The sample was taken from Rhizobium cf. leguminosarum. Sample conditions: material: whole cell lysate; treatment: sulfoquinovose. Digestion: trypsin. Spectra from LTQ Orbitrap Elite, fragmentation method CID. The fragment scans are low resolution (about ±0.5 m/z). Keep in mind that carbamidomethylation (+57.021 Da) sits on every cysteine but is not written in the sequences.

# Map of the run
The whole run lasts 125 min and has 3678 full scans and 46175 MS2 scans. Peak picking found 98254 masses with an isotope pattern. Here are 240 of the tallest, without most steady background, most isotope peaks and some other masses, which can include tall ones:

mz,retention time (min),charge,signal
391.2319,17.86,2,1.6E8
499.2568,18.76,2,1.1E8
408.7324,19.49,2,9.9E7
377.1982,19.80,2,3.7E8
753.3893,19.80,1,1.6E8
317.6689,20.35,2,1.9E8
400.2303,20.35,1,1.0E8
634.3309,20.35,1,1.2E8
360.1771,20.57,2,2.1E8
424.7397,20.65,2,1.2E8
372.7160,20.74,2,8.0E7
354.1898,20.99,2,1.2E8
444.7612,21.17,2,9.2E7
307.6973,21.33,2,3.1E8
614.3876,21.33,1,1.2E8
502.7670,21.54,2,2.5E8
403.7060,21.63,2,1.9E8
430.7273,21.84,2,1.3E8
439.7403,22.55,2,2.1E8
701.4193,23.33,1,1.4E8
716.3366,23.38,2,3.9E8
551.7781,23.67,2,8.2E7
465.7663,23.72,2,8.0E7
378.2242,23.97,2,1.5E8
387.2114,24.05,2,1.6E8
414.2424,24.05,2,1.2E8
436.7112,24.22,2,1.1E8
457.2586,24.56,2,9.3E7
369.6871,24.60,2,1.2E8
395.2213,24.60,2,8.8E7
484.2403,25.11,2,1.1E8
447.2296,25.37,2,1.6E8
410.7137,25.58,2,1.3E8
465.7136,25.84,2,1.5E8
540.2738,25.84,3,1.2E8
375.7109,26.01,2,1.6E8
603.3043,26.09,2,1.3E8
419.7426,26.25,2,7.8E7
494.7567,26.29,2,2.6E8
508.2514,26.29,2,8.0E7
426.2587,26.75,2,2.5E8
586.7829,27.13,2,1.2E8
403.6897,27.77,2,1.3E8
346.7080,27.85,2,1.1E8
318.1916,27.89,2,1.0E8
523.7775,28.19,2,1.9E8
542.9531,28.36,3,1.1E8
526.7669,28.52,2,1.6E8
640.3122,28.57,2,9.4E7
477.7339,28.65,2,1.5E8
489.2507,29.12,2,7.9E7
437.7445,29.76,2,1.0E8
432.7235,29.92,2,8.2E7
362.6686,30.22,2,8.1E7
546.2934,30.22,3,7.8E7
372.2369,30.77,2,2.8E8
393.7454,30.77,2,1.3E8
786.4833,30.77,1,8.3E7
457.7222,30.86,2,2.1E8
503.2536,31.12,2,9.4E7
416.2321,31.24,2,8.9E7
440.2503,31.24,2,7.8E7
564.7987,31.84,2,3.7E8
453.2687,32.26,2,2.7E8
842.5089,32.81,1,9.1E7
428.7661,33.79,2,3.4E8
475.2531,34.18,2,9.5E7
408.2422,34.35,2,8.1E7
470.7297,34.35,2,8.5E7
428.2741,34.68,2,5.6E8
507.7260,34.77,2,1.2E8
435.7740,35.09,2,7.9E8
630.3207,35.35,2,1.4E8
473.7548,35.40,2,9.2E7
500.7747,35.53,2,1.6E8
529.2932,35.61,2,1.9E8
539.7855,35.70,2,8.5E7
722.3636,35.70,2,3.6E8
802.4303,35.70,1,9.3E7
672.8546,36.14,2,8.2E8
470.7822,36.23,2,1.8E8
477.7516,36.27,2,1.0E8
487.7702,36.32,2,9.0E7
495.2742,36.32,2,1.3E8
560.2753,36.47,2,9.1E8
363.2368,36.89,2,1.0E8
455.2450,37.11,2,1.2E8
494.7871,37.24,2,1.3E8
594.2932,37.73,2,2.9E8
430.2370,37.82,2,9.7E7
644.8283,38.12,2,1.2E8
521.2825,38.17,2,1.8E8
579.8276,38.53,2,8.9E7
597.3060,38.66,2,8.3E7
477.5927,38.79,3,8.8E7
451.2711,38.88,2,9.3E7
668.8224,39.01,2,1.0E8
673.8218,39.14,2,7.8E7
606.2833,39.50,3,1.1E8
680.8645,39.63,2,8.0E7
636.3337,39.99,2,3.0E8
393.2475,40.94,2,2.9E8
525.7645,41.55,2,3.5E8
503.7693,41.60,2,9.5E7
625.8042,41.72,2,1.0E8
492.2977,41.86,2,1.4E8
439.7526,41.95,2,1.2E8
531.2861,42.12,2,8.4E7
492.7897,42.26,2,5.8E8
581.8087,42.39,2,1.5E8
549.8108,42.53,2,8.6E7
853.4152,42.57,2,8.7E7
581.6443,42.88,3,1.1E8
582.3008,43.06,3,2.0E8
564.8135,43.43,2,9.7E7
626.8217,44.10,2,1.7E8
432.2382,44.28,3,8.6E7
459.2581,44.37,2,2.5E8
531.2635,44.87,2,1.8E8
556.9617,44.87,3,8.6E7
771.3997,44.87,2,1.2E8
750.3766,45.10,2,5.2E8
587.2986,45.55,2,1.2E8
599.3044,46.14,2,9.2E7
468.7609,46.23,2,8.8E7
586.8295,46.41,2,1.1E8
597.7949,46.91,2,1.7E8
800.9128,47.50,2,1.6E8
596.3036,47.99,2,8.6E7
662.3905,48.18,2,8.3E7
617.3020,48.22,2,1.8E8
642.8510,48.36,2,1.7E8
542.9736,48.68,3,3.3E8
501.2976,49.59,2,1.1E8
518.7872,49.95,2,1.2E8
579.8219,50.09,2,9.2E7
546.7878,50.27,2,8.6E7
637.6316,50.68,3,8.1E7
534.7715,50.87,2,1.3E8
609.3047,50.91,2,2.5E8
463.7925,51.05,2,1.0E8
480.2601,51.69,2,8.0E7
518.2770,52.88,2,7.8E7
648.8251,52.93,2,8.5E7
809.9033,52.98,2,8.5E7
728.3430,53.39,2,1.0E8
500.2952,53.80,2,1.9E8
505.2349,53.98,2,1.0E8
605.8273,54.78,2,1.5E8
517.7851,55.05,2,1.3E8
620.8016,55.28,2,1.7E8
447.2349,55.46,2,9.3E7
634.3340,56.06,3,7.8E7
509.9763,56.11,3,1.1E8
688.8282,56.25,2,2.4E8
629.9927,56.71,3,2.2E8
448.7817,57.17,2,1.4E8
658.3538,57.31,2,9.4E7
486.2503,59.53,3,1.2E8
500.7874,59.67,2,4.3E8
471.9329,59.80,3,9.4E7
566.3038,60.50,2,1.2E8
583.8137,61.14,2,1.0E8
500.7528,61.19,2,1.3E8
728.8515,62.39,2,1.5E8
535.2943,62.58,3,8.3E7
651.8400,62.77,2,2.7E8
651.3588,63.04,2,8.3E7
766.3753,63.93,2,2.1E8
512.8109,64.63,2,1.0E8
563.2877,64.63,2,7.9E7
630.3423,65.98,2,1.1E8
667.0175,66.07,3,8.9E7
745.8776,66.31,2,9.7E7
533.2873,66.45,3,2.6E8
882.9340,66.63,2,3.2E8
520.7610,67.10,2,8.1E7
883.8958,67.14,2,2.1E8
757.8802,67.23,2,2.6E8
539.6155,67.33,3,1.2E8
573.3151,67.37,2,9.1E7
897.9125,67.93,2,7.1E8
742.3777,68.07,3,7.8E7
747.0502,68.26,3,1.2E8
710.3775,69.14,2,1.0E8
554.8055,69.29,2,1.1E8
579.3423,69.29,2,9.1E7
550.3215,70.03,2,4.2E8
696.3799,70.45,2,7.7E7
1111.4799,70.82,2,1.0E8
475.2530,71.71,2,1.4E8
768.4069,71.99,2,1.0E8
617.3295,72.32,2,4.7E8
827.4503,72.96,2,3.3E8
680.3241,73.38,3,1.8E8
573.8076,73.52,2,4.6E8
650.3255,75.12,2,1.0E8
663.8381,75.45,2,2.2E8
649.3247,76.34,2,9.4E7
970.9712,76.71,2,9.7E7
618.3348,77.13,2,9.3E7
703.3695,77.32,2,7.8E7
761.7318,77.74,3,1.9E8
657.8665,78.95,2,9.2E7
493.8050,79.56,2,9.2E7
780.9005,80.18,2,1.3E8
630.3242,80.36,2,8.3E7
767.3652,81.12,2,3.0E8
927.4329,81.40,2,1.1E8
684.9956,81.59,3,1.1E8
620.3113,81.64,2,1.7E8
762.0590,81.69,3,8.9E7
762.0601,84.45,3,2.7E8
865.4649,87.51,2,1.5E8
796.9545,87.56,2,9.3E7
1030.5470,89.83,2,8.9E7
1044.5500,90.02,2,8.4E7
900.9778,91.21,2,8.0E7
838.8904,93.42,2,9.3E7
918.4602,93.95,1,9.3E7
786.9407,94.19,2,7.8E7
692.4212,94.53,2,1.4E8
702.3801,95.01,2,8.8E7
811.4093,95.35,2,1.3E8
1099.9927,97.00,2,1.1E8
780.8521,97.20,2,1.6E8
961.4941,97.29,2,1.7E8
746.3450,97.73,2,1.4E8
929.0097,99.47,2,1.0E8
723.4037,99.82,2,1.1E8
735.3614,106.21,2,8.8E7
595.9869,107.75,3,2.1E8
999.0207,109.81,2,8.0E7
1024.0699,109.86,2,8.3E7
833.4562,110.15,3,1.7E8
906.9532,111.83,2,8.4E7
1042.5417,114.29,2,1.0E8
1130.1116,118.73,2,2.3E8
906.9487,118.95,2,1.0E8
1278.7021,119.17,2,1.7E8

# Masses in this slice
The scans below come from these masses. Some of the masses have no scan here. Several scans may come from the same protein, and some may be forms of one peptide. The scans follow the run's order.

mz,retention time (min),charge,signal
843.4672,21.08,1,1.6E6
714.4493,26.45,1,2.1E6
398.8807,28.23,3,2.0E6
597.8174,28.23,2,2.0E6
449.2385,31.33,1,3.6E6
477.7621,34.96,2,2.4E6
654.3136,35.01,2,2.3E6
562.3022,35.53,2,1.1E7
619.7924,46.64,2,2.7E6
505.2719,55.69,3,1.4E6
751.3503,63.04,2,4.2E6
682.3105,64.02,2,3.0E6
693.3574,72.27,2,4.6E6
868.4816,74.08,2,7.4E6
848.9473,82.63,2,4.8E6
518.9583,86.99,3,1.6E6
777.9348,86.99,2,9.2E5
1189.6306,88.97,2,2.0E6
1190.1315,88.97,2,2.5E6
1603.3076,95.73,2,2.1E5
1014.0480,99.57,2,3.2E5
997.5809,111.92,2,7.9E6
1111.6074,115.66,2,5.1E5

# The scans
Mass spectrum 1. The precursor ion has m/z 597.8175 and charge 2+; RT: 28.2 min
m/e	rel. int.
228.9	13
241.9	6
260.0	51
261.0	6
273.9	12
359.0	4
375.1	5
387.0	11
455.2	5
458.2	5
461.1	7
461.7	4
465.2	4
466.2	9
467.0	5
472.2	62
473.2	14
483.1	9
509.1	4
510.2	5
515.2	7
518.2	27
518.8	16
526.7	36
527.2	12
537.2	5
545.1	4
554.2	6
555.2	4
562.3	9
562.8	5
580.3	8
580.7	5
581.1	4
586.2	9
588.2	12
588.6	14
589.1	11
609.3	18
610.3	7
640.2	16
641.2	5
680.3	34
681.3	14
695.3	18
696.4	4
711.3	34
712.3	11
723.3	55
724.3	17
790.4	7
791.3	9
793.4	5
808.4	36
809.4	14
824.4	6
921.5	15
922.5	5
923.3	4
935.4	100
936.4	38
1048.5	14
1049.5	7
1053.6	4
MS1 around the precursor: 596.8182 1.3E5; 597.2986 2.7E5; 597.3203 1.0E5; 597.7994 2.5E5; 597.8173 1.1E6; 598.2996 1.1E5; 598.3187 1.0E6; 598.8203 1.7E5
Matched peaks: 935.4: b(9); 472.2: y(4); 723.3: b(7); 260.0: y(2); 936.4: b(9) iso1; 808.4: y(7); 526.7: y(9) 2+; 680.3: y(6); 609.3: y(5); 724.3: b(7) iso1; 921.5: y(8); 588.6: p-H2O 2+; 681.3: y(6) iso1; 473.2: y(4) iso1; 809.4: y(7) iso1; 1048.5: b(10); 387.0: b(4); 562.3: y(10) 2+; 791.3: y(7)-NH3; 586.2: b(6); 515.2: b(5); 610.3: y(5) iso1; 790.4: y(7)-H2O; 1049.5: b(10) iso1; 922.5: y(8) iso1; 375.1: y(3); 455.2: y(4)-NH3
Proposed sequence: AAMLQAHPDIK (confidence 0.99)
Source protein: ABC transporter substrate-binding protein (A4U53_25600, A0A179BMG6, Rhizobium leguminosarum)

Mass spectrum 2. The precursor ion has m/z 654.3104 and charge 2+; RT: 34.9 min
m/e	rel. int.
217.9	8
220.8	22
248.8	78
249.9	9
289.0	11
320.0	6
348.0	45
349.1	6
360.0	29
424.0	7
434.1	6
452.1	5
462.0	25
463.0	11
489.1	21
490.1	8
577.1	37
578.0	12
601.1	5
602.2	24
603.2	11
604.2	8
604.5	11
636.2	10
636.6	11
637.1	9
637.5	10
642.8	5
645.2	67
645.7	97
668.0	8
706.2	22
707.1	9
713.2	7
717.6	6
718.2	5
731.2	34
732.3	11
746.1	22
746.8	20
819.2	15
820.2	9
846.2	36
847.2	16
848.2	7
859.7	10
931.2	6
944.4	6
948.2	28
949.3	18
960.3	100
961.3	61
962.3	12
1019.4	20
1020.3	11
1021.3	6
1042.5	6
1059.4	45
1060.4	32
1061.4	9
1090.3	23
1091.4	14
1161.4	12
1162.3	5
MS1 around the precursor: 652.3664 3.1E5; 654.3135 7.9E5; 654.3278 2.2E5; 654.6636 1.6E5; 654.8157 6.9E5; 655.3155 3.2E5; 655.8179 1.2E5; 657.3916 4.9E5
Matched peaks: 960.3: y(9); 248.8: b(2); 645.2: p-H2O 2+; 961.3: y(9) iso1; 1059.4: y(10); 348.0: b(3); 577.1: b(5); 846.2: y(8); 731.2: y(7); 1060.4: y(10) iso1; 360.0: y(4); 948.2: b(8); 462.0: b(4); 602.2: y(6); 1090.3: b(10); 706.2: b(6); 489.1: y(5); 1019.4: b(9); 949.3: b(8) iso1; 847.2: y(8) iso1; 819.2: b(7); 1091.4: b(10) iso1; 1161.4: b(11); 578.0: b(5) iso1; 603.2: y(6) iso1; 1020.3: b(9) iso1; 289.0: y(3); 732.3: y(7) iso1; 707.1: b(6) iso1; 820.2: b(7) iso1; 217.9: y(2); 490.1: y(5) iso1; 713.2: y(7)-H2O; 320.0: a(3); 434.1: a(4); 931.2: b(8)-NH3; 1162.3: b(11) iso1
Proposed sequence: (-17.03)-QHVNDELEAAAK (confidence 0.90)
Source protein: ABC transporter substrate-binding protein (A4U53_25600, A0A179BMG6, Rhizobium leguminosarum)

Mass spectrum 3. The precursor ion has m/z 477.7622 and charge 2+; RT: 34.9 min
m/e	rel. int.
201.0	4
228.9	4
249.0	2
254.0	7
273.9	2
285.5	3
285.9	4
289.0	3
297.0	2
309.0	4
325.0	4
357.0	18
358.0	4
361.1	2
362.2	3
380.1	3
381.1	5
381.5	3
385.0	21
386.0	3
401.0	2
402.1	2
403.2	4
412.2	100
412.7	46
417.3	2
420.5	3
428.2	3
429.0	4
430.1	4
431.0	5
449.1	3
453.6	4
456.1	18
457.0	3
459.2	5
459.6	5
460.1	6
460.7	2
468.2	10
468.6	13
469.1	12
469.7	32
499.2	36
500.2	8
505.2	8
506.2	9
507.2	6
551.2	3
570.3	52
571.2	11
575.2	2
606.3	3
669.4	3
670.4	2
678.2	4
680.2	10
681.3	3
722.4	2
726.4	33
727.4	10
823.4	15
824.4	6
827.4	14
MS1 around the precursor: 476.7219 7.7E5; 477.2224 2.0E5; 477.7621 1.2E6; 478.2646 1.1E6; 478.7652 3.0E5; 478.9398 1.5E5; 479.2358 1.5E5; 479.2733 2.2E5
Matched peaks: 412.2: y(8) 2+; 570.3: y(5); 499.2: y(4); 726.4: y(7); 469.7: p-NH3 2+; 385.0: b(4); 456.1: b(5); 823.4: y(8); 468.6: p-H2O 2+; 571.2: y(5) iso1; 727.4: y(7) iso1; 500.2: y(4) iso1; 824.4: y(8) iso1; 201.0: a(2); 386.0: b(4) iso1; 669.4: y(6); 428.2: a(5); 457.0: b(5) iso1; 289.0: y(2); 402.1: y(3)
Proposed sequence: MPGVAPLNR (confidence 0.99)
Source protein: Pyridoxal phosphate-dependent aminotransferase (HLI17_10230, A0A7Y2R3G8, Rhizobium laguerreae)

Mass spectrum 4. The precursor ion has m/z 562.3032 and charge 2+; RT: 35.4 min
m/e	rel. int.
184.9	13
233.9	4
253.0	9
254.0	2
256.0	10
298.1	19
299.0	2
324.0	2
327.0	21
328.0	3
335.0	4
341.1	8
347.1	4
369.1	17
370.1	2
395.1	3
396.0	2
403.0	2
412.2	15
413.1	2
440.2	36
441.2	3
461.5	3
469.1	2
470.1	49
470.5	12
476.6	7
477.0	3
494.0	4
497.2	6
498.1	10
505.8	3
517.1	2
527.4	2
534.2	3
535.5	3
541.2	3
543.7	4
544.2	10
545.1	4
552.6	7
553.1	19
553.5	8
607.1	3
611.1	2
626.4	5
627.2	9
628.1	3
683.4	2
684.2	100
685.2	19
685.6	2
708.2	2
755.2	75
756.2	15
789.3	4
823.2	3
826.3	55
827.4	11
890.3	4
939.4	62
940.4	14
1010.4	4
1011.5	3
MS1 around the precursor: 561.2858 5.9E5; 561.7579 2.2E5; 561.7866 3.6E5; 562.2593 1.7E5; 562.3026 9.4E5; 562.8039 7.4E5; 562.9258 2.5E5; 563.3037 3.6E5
Matched peaks: 684.2: y(6); 755.2: y(7); 939.4: y(9); 826.3: y(8); 470.1: y(9) 2+; 440.2: b(5); 298.1: b(3); 685.2: y(6) iso1; 553.1: p-H2O 2+; 369.1: b(4); 756.2: y(7) iso1; 412.2: a(5); 940.4: y(9) iso1; 184.9: b(2); 827.4: y(8) iso1; 498.1: y(4); 627.2: y(5); 341.1: a(4); 497.2: b(6); 626.4: b(7); 1010.4: y(10); 890.3: b(9); 335.0: y(3); 233.9: y(2); 789.3: b(8); 628.1: y(5) iso1; 505.8: y(10) 2+; 441.2: b(5) iso1; 1011.5: y(10) iso1; 370.1: b(4) iso1
Proposed sequence: IALAAGEYTSK (confidence 0.99)
Source protein: ABC transporter substrate-binding protein (A4U53_25600, A0A179BMG6, Rhizobium leguminosarum)

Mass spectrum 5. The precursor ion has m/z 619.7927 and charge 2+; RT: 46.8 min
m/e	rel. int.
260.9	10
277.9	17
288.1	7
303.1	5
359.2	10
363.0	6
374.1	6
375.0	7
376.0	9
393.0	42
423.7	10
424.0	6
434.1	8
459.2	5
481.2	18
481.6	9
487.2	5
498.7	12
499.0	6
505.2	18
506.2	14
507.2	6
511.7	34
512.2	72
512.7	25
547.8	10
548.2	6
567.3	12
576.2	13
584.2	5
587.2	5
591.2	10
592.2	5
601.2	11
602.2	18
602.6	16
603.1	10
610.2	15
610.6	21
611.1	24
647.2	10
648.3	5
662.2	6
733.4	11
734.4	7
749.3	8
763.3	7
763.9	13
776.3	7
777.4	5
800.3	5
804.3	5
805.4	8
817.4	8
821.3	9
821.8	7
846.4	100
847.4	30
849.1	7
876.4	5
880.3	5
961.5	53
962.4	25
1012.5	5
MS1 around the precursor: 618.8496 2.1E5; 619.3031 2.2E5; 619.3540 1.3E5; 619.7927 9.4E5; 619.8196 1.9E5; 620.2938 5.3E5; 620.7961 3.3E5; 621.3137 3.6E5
Matched peaks: 846.4: y(7); 961.5: y(8); 393.0: b(3); 847.4: y(7) iso1; 962.4: y(8) iso1; 610.6: p-H2O 2+; 481.2: y(8) 2+; 602.2: b(5)-NH3; 277.9: b(2); 506.2: y(4); 601.2: b(5)-H2O; 733.4: b(6); 359.2: y(3); 423.7: y(7) 2+; 260.9: b(2)-NH3; 591.2: a(5); 376.0: b(3)-NH3; 749.3: y(6); 288.1: y(2); 507.2: y(4) iso1; 880.3: b(7)
Proposed sequence: YNDPENFALR (confidence 0.99)
Source protein: Pyridoxal phosphate-dependent aminotransferase (HLI17_10230, A0A7Y2R3G8, Rhizobium laguerreae)

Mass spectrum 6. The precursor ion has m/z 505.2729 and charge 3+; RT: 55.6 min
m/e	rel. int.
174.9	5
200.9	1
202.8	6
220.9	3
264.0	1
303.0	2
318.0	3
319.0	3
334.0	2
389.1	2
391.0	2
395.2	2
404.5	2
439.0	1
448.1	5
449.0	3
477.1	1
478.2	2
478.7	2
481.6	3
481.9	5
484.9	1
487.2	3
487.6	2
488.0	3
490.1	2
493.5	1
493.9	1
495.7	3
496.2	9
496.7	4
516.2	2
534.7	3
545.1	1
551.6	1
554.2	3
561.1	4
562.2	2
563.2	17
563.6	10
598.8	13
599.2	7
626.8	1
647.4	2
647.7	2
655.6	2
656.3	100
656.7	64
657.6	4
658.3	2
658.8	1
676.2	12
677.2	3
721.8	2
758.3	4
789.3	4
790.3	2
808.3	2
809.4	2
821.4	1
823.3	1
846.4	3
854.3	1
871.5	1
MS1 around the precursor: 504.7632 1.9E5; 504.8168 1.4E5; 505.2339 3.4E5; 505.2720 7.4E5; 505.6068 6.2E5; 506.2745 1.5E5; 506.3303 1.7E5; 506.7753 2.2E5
Matched peaks: 656.7: y(12) 2+; 563.2: y(10) 2+; 598.8: y(11) 2+; 676.2: b(13)-NH3 2+; 318.0: b(3); 534.7: y(9) 2+; 721.8: y(13) 2+; 389.1: b(4)
Proposed sequence: AMDAGIPVVELDRK (confidence 0.99)
Source protein: ABC transporter substrate-binding protein (A4U53_25600, A0A179BMG6, Rhizobium leguminosarum)

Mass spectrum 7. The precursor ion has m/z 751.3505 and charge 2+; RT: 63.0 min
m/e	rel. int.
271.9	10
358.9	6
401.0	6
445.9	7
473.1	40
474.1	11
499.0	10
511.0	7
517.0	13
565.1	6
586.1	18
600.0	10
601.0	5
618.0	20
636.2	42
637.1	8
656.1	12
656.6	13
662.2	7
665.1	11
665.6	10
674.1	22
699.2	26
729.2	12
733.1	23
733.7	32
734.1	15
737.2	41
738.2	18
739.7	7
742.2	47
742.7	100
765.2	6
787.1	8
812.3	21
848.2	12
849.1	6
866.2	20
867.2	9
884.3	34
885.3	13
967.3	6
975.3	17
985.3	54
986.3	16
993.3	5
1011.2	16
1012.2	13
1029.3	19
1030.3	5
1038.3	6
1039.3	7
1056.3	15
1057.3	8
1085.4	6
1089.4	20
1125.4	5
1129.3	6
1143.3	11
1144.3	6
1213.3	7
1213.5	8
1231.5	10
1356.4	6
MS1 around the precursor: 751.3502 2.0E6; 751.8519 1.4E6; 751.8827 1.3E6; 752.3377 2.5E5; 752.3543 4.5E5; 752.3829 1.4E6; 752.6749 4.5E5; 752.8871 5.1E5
Matched peaks: 985.3: y(9); 742.2: p-H2O 2+; 636.2: y(6); 737.2: y(7); 473.1: y(5); 884.3: y(8); 618.0: b(6); 866.2: b(8); 1029.3: b(9); 738.2: y(7) iso1; 1011.2: b(9)-H2O; 986.3: y(9) iso1; 1056.3: y(10); 517.0: b(5); 885.3: y(8) iso1; 1012.2: b(9)-H2O iso1; 848.2: b(8)-H2O; 656.1: y(12)-H2O 2+; 665.1: y(12) 2+; 1143.3: y(11); 474.1: y(5) iso1; 499.0: b(5)-H2O; 600.0: b(6)-H2O; 867.2: b(8) iso1; 1057.3: y(10) iso1; 637.1: y(6) iso1; 445.9: b(4); 1039.3: y(10)-NH3; 765.2: b(7); 1038.3: y(10)-H2O; 967.3: y(9)-H2O; 358.9: b(3); 849.1: b(8)-H2O iso1; 1144.3: y(11) iso1; 1030.3: b(9) iso1; 1125.4: y(11)-H2O
Proposed sequence: GDWSATFTYPTGAK (confidence 0.99)
Source protein: ABC transporter substrate-binding protein (A4U53_25600, A0A179BMG6, Rhizobium leguminosarum)

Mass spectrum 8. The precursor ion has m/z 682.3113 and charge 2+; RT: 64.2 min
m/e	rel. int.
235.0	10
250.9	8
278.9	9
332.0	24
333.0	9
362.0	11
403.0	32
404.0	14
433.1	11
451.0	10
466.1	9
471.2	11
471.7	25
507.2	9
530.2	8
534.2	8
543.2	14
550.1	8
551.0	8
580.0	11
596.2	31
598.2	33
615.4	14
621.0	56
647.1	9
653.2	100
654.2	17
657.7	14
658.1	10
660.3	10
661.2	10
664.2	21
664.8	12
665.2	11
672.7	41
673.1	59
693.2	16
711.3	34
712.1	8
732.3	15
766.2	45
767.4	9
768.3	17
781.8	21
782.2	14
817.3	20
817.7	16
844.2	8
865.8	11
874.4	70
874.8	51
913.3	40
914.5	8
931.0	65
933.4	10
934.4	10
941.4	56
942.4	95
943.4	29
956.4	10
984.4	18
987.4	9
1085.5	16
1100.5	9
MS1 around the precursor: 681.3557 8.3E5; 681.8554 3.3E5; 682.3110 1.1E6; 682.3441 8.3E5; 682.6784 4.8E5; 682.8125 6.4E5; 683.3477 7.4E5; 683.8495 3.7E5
Matched peaks: 653.2: y(6); 673.1: p-H2O 2+; 766.2: y(7); 913.3: y(8); 711.3: b(6); 598.2: b(5); 596.2: y(5); 984.4: y(9); 768.3: b(7); 654.2: y(6) iso1; 1085.5: y(10); 693.2: b(6)-H2O; 543.2: y(10) 2+; 433.1: b(4)-H2O; 362.0: b(3)-H2O; 451.0: b(4); 767.4: y(7) iso1; 278.9: b(2); 712.1: b(6) iso1; 914.5: y(8) iso1; 534.2: y(10)-H2O 2+
Proposed sequence: DYTAFIGGDNYK (confidence 0.99)
Source protein: ABC transporter substrate-binding protein (A4U53_25600, A0A179BMG6, Rhizobium leguminosarum)

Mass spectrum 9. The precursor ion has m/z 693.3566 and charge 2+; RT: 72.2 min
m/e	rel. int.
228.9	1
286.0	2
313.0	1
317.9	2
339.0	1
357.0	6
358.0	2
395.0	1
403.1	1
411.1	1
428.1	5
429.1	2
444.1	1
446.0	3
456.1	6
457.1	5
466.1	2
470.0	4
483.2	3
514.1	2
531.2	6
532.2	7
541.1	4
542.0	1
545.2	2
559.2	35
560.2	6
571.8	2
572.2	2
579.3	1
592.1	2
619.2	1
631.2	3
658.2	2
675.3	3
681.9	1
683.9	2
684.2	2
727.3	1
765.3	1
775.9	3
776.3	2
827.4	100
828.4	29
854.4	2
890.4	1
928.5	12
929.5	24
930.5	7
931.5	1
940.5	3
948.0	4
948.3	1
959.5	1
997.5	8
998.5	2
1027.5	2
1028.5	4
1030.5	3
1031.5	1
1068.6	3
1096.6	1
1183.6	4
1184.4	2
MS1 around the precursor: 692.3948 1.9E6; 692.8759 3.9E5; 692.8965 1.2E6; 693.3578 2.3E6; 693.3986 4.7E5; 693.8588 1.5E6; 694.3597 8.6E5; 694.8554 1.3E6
Matched peaks: 827.4: y(7); 559.2: b(6); 828.4: y(7) iso1; 997.5: y(9); 532.2: y(4); 531.2: a(6); 560.2: b(6) iso1; 428.1: b(5)-H2O; 1183.6: y(11); 940.5: y(8); 446.0: b(5); 1068.6: y(10); 631.2: y(5); 317.9: b(3); 998.5: y(9) iso1; 429.1: b(5)-H2O iso1
Proposed sequence: AMDAGIPVVELDR (confidence 0.99)
Source protein: ABC transporter substrate-binding protein (A4U53_25600, A0A179BMG6, Rhizobium leguminosarum)

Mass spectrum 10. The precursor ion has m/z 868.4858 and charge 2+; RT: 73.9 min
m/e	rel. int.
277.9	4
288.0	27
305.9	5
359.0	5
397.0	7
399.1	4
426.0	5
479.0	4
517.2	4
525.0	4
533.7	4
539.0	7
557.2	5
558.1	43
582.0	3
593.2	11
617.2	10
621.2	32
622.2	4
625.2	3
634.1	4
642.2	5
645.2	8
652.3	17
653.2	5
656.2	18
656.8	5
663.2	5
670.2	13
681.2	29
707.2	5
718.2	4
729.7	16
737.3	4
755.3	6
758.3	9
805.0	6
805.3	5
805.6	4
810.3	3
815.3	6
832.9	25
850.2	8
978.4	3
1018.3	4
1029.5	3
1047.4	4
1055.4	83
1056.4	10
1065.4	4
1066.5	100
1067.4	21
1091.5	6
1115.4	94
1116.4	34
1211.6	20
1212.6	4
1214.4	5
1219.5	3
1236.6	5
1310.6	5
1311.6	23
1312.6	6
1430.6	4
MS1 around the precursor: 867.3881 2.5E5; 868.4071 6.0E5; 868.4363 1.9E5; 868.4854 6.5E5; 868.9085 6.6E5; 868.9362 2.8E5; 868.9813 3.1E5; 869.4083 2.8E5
Matched peaks: 1066.5: y(12); 1067.4: y(12) iso1; 652.3: b(7)-H2O; 670.2: b(7); 557.2: b(6); 653.2: b(7)-H2O iso1; 1236.6: y(14); 517.2: y(5)
Proposed sequence: IIGTDGLPGPAGGIEAVAK (confidence 0.90)
Source protein: ABC transporter substrate-binding protein (A4U53_25600, A0A179BMG6, Rhizobium leguminosarum)

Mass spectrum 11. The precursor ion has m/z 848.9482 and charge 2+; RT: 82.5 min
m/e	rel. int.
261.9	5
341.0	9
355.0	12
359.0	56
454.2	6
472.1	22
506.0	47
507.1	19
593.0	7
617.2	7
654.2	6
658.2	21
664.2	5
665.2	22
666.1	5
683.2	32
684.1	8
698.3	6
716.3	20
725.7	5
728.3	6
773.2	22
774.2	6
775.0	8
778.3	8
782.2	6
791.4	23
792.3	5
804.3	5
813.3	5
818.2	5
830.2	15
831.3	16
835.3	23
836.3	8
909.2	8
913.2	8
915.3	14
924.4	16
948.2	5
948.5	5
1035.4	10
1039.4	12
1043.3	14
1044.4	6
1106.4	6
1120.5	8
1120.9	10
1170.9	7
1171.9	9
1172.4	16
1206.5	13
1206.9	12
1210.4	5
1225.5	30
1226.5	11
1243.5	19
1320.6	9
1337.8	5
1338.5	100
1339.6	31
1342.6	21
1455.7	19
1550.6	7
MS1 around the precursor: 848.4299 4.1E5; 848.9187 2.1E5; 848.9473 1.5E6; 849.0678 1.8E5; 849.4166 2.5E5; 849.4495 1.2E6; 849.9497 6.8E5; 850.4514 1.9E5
Matched peaks: 1338.5: b(12); 359.0: y(3); 1339.6: b(12) iso1; 1225.5: b(11); 835.3: b(8)-H2O; 773.2: y(6); 472.1: y(4); 1342.6: y(12); 658.2: y(5); 1455.7: y(13); 1243.5: y(11); 1172.4: y(10); 924.4: b(9); 915.3: y(8); 1043.3: y(9); 1039.4: b(10); 355.0: b(3); 341.0: y(3)-H2O; 1320.6: b(12)-H2O; 1550.6: b(14); 728.3: y(13) 2+; 782.2: b(7); 654.2: b(6); 774.2: y(6) iso1; 1044.4: y(9) iso1; 261.9: y(2)
Proposed sequence: IQIVAEQAADWLPDK (confidence 0.99)
Source protein: ABC transporter substrate-binding protein (A4U53_25600, A0A179BMG6, Rhizobium leguminosarum)

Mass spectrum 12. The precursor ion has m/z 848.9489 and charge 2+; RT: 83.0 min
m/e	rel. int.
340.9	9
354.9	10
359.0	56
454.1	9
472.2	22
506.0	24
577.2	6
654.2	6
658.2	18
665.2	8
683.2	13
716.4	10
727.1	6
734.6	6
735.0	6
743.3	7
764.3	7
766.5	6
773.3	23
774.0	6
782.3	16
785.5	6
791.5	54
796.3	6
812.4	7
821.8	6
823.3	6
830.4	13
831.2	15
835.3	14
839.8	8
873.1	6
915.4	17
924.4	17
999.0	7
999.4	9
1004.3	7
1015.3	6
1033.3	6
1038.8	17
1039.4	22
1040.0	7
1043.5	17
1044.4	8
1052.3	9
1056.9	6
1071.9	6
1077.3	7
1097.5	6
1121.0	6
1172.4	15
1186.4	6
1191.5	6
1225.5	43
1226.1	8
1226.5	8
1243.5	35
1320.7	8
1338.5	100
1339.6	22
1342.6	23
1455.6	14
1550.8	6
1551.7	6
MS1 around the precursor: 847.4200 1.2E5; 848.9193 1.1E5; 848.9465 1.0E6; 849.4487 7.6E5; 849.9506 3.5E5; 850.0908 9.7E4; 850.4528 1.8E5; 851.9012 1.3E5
Same precursor as scan 11. Recurring here: that scan's y(5), y(6), y(8), y(9), y(10), y(11), y(12) and y(13).
Matched peaks: 1338.5: b(12); 359.0: y(3); 1225.5: b(11); 1243.5: y(11); 1342.6: y(12); 773.3: y(6); 1039.4: b(10); 472.2: y(4); 1339.6: b(12) iso1; 658.2: y(5); 924.4: b(9); 1043.5: y(9); 915.4: y(8); 782.3: b(7); 1172.4: y(10); 835.3: b(8)-H2O; 1455.6: y(13); 454.1: b(4) or y(4)-H2O; 1044.4: y(9) iso1; 1320.7: b(12)-H2O; 839.8: p-H2O 2+; 764.3: b(7)-H2O; 1551.7: b(14) iso1; 1550.8: b(14); 654.2: b(6)
Proposed sequence: IQIVAEQAADWLPDK (confidence 0.99)
Source protein: ABC transporter substrate-binding protein (A4U53_25600, A0A179BMG6, Rhizobium leguminosarum)

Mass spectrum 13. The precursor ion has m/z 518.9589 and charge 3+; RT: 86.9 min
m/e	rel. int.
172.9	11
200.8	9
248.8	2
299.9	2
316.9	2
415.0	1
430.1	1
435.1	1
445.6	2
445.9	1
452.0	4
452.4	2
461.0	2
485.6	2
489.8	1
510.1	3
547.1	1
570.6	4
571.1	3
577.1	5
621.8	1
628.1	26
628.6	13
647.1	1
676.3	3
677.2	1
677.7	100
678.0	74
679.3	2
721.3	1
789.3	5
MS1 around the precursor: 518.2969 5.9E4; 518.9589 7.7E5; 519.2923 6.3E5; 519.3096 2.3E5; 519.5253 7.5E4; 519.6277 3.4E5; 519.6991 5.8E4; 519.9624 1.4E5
Matched peaks: 677.7: y(12) 2+; 628.1: y(11) 2+; 172.9: a(2); 200.8: b(2); 570.6: y(10) 2+; 452.0: y(12) 3+; 485.6: y(8) 2+
Proposed sequence: SIVDGLIEHGVFIR (confidence 0.90)
Source protein: Pyridoxal phosphate-dependent aminotransferase (HLI17_10230, A0A7Y2R3G8, Rhizobium laguerreae)

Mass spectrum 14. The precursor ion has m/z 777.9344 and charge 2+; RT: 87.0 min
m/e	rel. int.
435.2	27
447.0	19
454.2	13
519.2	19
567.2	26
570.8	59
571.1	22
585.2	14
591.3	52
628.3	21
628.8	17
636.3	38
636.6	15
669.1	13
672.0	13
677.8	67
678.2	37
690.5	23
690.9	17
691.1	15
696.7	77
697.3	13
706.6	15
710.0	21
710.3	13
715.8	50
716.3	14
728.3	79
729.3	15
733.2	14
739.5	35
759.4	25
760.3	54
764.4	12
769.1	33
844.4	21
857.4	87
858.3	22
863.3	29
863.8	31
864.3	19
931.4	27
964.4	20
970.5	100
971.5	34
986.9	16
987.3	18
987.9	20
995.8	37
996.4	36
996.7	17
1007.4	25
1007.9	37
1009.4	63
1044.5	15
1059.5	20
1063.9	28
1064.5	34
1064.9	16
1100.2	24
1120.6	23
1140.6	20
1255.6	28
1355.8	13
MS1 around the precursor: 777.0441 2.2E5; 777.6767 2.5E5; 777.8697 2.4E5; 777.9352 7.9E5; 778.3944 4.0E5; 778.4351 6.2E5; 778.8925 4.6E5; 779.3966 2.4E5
The same neutral mass as scan 13, in a different charge state and at about the same time. The peaks in common include scan 13's y(10) 2+, y(11) 2+ and y(12) 2+.
Matched peaks: 970.5: y(8); 857.4: y(7); 728.3: y(6); 677.8: y(12) 2+; 570.8: y(10) 2+; 591.3: y(5); 971.5: y(8) iso1; 769.1: p-H2O 2+; 1255.6: y(11); 435.2: y(3); 567.2: b(6)-H2O; 1120.6: b(11); 858.3: y(7) iso1; 628.3: y(11) 2+; 964.4: b(9); 1140.6: y(10); 729.3: y(6) iso1; 585.2: b(6); 454.2: b(5)-H2O; 710.3: y(6)-H2O
Proposed sequence: SIVDGLIEHGVFIR (confidence 0.99)
Source protein: Pyridoxal phosphate-dependent aminotransferase (HLI17_10230, A0A7Y2R3G8, Rhizobium laguerreae)

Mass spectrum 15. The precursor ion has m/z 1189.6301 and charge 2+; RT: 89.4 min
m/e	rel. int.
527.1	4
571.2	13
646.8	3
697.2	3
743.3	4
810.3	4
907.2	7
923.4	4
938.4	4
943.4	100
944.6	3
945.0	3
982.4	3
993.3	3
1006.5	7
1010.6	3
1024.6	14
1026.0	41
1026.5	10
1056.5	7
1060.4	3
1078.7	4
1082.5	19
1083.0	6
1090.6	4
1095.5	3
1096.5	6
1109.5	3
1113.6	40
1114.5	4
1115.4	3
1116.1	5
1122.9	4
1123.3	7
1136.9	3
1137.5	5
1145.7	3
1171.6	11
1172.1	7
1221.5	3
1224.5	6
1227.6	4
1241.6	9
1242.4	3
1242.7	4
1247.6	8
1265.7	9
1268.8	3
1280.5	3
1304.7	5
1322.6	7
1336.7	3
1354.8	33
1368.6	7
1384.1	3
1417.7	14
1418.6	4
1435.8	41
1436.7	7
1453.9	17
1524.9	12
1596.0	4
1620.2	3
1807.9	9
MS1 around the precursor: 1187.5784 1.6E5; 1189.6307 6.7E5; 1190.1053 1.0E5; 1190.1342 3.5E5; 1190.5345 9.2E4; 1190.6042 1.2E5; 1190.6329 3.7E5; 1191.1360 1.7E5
Matched peaks: 943.4: y(9); 1435.8: b(15); 1026.0: y(21) 2+; 1113.6: y(11); 1354.8: y(13); 1082.5: y(22) 2+; 1453.9: y(14); 1024.6: b(11); 1417.7: b(15)-H2O; 571.2: y(5); 1524.9: y(15); 1241.6: y(12); 1807.9: b(19); 1265.7: b(13); 1247.6: b(13)-H2O; 1322.6: b(14); 1056.5: y(10); 1006.5: b(11)-H2O; 1096.5: y(11)-NH3; 1224.5: y(12)-NH3; 1304.7: b(14)-H2O; 1137.5: b(12); 1596.0: y(16); 1114.5: y(11) iso1; 1095.5: y(11)-H2O; 944.6: y(9) iso1; 1336.7: y(13)-H2O
Proposed sequence: TLLPDGGEAAVLQGLPSSTPAVER (confidence 0.99)
Source protein: ABC transporter substrate-binding protein (A4U53_25600, A0A179BMG6, Rhizobium leguminosarum)

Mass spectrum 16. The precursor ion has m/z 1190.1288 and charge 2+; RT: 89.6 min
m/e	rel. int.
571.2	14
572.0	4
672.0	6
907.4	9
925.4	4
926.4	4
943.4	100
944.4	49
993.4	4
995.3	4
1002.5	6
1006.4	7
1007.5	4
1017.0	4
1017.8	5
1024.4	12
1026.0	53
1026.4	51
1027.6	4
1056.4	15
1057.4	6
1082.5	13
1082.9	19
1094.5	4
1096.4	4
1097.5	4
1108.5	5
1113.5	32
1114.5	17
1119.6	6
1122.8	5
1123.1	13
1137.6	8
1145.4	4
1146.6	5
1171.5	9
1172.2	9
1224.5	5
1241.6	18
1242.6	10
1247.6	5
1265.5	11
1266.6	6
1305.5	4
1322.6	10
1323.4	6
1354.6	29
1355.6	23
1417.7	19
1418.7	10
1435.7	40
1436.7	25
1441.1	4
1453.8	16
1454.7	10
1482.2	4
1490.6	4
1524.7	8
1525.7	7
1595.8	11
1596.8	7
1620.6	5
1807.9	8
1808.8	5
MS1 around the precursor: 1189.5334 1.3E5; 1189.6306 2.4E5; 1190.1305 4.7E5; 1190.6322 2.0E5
Matched peaks: 943.4: y(9); 1026.0: y(21) 2+; 944.4: y(9) iso1; 1435.7: b(15); 1113.5: y(11); 1354.6: y(13); 1355.6: y(13) iso1; 1082.9: y(22) 2+; 1417.7: b(15)-H2O; 1241.6: y(12); 1114.5: y(11) iso1; 1453.8: y(14); 1056.4: y(10); 571.2: y(5); 1024.4: b(11); 1265.5: b(13); 1595.8: y(16); 1242.6: y(12) iso1; 1322.6: b(14); 1454.7: y(14) iso1; 907.4: b(10)-H2O; 1137.6: b(12); 1524.7: y(15); 1807.9: b(19); 1525.7: y(15) iso1; 1596.8: y(16) iso1; 1006.4: b(11)-H2O; 1057.4: y(10) iso1; 1266.6: b(13) iso1; 1119.6: b(12)-H2O; 1808.8: b(19) iso1; 1247.6: b(13)-H2O; 1224.5: y(12)-NH3; 1017.0: y(21)-H2O 2+; 1305.5: b(14)-NH3; 572.0: y(5) iso1
Proposed sequence: TLLPDGGEAAVLQGLPSSTPAVER isolated at M+1 (confidence 0.90)
Source protein: ABC transporter substrate-binding protein (A4U53_25600, A0A179BMG6, Rhizobium leguminosarum)

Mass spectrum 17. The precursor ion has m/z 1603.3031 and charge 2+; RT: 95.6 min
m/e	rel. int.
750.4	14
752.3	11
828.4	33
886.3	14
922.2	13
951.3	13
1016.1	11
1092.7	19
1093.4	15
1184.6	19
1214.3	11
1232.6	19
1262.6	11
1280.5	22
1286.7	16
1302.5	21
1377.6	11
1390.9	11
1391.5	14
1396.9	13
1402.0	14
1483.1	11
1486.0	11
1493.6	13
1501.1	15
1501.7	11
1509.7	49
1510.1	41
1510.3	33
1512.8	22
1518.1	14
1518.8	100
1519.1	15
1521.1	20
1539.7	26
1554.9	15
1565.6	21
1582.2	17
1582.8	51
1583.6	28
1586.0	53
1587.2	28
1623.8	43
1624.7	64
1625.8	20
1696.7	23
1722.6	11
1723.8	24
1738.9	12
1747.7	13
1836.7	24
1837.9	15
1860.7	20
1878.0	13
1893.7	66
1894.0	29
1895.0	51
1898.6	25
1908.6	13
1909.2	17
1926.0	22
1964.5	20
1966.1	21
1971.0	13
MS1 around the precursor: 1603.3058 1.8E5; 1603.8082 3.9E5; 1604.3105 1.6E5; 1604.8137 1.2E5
Matched peaks: 1893.7: y(17); 1582.8: b(16); 1509.7: y(13); 1623.8: y(14); 1583.6: b(16) iso1; 1836.7: y(16); 1696.7: b(17); 1280.5: y(11); 1926.0: b(19); 1092.7: y(9); 1184.6: b(11); 750.4: y(6); 1391.5: y(12)-NH3; 1722.6: y(15); 1262.6: y(11)-H2O
Proposed sequence: AVPQFTLQIADGAGNVNTQTSQVDNFITQK (confidence 0.90)
Source protein: ABC transporter substrate-binding protein (A4U53_25600, A0A179BMG6, Rhizobium leguminosarum)

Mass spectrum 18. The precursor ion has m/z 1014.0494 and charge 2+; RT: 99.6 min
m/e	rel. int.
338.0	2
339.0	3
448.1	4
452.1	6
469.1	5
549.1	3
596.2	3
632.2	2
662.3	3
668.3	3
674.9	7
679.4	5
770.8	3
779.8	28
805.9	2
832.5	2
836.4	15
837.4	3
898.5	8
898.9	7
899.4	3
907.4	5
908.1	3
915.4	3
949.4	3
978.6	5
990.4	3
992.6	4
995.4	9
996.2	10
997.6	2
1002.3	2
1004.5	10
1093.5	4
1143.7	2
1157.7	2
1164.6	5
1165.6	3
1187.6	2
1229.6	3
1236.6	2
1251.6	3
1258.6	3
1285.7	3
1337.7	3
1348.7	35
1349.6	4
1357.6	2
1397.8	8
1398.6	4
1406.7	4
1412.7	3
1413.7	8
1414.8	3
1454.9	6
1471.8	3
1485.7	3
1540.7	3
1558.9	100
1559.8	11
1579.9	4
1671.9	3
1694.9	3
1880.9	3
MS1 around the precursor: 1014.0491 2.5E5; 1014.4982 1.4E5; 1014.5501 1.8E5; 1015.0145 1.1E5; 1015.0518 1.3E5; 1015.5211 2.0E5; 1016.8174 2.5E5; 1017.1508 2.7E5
Matched peaks: 1558.9: y(15); 1348.7: y(13); 779.8: y(15) 2+; 836.4: y(16) 2+; 1559.8: y(15) iso1; 674.9: y(13) 2+; 452.1: b(5)-NH3; 469.1: b(5); 978.6: y(19) 2+; 1164.6: y(11); 679.4: b(7); 1349.6: y(13) iso1; 992.6: y(9); 1093.5: y(10); 1579.9: b(16); 448.1: y(4); 1165.6: y(11) iso1; 1251.6: y(12); 549.1: b(6)-NH3; 1671.9: y(16); 1540.7: y(15)-H2O; 1694.9: b(17); 662.3: b(7)-NH3; 632.2: y(6)
Proposed sequence: ANGLIPLPSATNFVAIDTGR (confidence 0.99)
Source protein: Pyridoxal phosphate-dependent aminotransferase (HLI17_10230, A0A7Y2R3G8, Rhizobium laguerreae)

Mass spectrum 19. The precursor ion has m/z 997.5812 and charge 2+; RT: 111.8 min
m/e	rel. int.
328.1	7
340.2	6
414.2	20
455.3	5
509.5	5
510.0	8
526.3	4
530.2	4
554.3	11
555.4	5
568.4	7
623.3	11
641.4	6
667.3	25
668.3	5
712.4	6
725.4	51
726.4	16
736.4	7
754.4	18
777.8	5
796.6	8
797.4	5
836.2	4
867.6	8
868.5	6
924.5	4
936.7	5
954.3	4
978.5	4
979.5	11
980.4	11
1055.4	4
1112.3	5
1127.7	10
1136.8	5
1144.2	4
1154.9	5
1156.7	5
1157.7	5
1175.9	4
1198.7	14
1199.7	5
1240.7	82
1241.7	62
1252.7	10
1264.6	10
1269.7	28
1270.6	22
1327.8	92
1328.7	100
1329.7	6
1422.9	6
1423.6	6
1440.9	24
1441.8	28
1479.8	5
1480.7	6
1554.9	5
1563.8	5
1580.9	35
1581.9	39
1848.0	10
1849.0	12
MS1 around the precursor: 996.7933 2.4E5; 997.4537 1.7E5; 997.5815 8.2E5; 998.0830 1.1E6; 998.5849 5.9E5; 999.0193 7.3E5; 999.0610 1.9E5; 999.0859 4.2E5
Matched peaks: 1327.8: y(13); 1240.7: y(12); 1241.7: y(12) iso1; 725.4: y(7); 1581.9: b(15) iso1; 1580.9: b(15); 1269.7: b(12); 667.3: b(6); 1440.9: y(14); 1270.6: b(12) iso1; 414.2: y(4); 754.4: b(7); 1198.7: b(11); 1849.0: b(18) iso1; 554.3: b(5); 979.5: y(10)-NH3; 1848.0: b(18); 1127.7: b(10); 867.6: y(9); 796.6: y(8); 328.1: b(3); 736.4: b(7)-H2O; 1480.7: b(14) iso1; 868.5: y(9) iso1; 1422.9: y(14)-H2O; 797.4: y(8) iso1; 1479.8: b(14); 555.4: b(5) iso1; 1199.7: b(11) iso1; 668.3: b(6) iso1; 526.3: a(5); 978.5: y(10)-H2O
Proposed sequence: VDLLLISPFEAAPLTPAVK (confidence 0.99)
Source protein: ABC transporter substrate-binding protein (A4U53_25600, A0A179BMG6, Rhizobium leguminosarum)

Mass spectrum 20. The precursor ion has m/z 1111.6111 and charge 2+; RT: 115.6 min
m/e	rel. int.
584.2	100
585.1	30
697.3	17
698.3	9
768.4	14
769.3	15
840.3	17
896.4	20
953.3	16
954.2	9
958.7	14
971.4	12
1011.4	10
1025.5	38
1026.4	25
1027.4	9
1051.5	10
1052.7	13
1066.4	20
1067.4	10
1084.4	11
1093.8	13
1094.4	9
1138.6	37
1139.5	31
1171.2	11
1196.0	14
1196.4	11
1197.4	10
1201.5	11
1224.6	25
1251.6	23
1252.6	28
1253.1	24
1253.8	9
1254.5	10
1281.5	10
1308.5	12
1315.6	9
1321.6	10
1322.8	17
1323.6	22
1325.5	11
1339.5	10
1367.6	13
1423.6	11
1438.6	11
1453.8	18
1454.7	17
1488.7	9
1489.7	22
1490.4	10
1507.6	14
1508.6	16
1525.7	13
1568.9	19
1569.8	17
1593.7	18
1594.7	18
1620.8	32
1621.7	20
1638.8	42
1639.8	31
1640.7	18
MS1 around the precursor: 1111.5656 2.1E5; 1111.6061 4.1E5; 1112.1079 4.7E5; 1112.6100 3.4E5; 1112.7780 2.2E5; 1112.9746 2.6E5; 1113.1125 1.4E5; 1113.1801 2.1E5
Matched peaks: 584.2: y(5); 1638.8: b(16); 1025.5: y(9); 1138.6: y(10); 1620.8: b(16)-H2O; 1639.8: y(15); 1139.5: y(10) iso1; 585.1: y(5) iso1; 1026.4: y(9) iso1; 1251.6: y(11); 1066.4: b(11)-H2O; 1568.9: y(14); 1453.8: y(13); 1640.7: y(15) iso1; 1569.8: y(14) iso1; 697.3: y(6); 1322.8: y(12); 1508.6: b(15)-NH3; 769.3: b(8); 768.4: y(7); 1507.6: b(15)-H2O; 1525.7: b(15); 1308.5: b(13)-NH3; 971.4: b(10); 1084.4: b(11); 1067.4: b(11)-H2O iso1; 698.3: y(6) iso1
Proposed sequence: ISVGPEADMALLQEALPQVLK (confidence 0.80) or ISVGPEADMALLEQALPQVLK (confidence 0.10)

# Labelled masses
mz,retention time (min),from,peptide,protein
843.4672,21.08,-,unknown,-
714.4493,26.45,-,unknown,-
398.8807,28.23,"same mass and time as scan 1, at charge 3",AAMLQAHPDIK,ABC transporter substrate-binding protein (A0A179BMG6)
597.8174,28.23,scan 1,AAMLQAHPDIK,ABC transporter substrate-binding protein (A0A179BMG6)
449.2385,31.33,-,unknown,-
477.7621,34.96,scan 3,MPGVAPLNR,Pyridoxal phosphate-dependent aminotransferase (A0A7Y2R3G8)
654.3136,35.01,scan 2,(-17.03)-QHVNDELEAAAK,ABC transporter substrate-binding protein (A0A179BMG6)
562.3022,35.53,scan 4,IALAAGEYTSK,ABC transporter substrate-binding protein (A0A179BMG6)
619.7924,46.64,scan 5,YNDPENFALR,Pyridoxal phosphate-dependent aminotransferase (A0A7Y2R3G8)
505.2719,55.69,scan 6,AMDAGIPVVELDRK,ABC transporter substrate-binding protein (A0A179BMG6)
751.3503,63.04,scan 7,GDWSATFTYPTGAK,ABC transporter substrate-binding protein (A0A179BMG6)
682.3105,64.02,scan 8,DYTAFIGGDNYK,ABC transporter substrate-binding protein (A0A179BMG6)
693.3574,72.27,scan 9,AMDAGIPVVELDR,ABC transporter substrate-binding protein (A0A179BMG6)
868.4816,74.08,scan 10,IIGTDGLPGPAGGIEAVAK,ABC transporter substrate-binding protein (A0A179BMG6)
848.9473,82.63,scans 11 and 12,IQIVAEQAADWLPDK,ABC transporter substrate-binding protein (A0A179BMG6)
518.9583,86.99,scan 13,SIVDGLIEHGVFIR,Pyridoxal phosphate-dependent aminotransferase (A0A7Y2R3G8)
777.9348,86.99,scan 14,SIVDGLIEHGVFIR,Pyridoxal phosphate-dependent aminotransferase (A0A7Y2R3G8)
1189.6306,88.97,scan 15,TLLPDGGEAAVLQGLPSSTPAVER,ABC transporter substrate-binding protein (A0A179BMG6)
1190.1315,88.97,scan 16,TLLPDGGEAAVLQGLPSSTPAVER isolated at M+1,ABC transporter substrate-binding protein (A0A179BMG6)
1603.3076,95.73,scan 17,AVPQFTLQIADGAGNVNTQTSQVDNFITQK,ABC transporter substrate-binding protein (A0A179BMG6)
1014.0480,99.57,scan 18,ANGLIPLPSATNFVAIDTGR,Pyridoxal phosphate-dependent aminotransferase (A0A7Y2R3G8)
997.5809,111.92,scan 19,VDLLLISPFEAAPLTPAVK,ABC transporter substrate-binding protein (A0A179BMG6)
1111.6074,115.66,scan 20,ISVGPEADMALLQEALPQVLK (uncertain),-

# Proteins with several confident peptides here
- Scans 1, 2, 4, 6, 7, 8, 9, 10, 11, 12, 15, 16, 17 and 19: 12 peptides of ABC transporter substrate-binding protein (A4U53_25600, A0A179BMG6, Rhizobium leguminosarum). These scans cover residues 59-119, 121-134, 142-188, 202-216, 222-232 and 258-290 of its 329 residues.
- Scans 3, 5, 13, 14 and 18: 4 peptides of Pyridoxal phosphate-dependent aminotransferase (HLI17_10230, A0A7Y2R3G8, Rhizobium laguerreae). These scans cover residues 65-74, 295-314 and 321-343 of its 371 residues.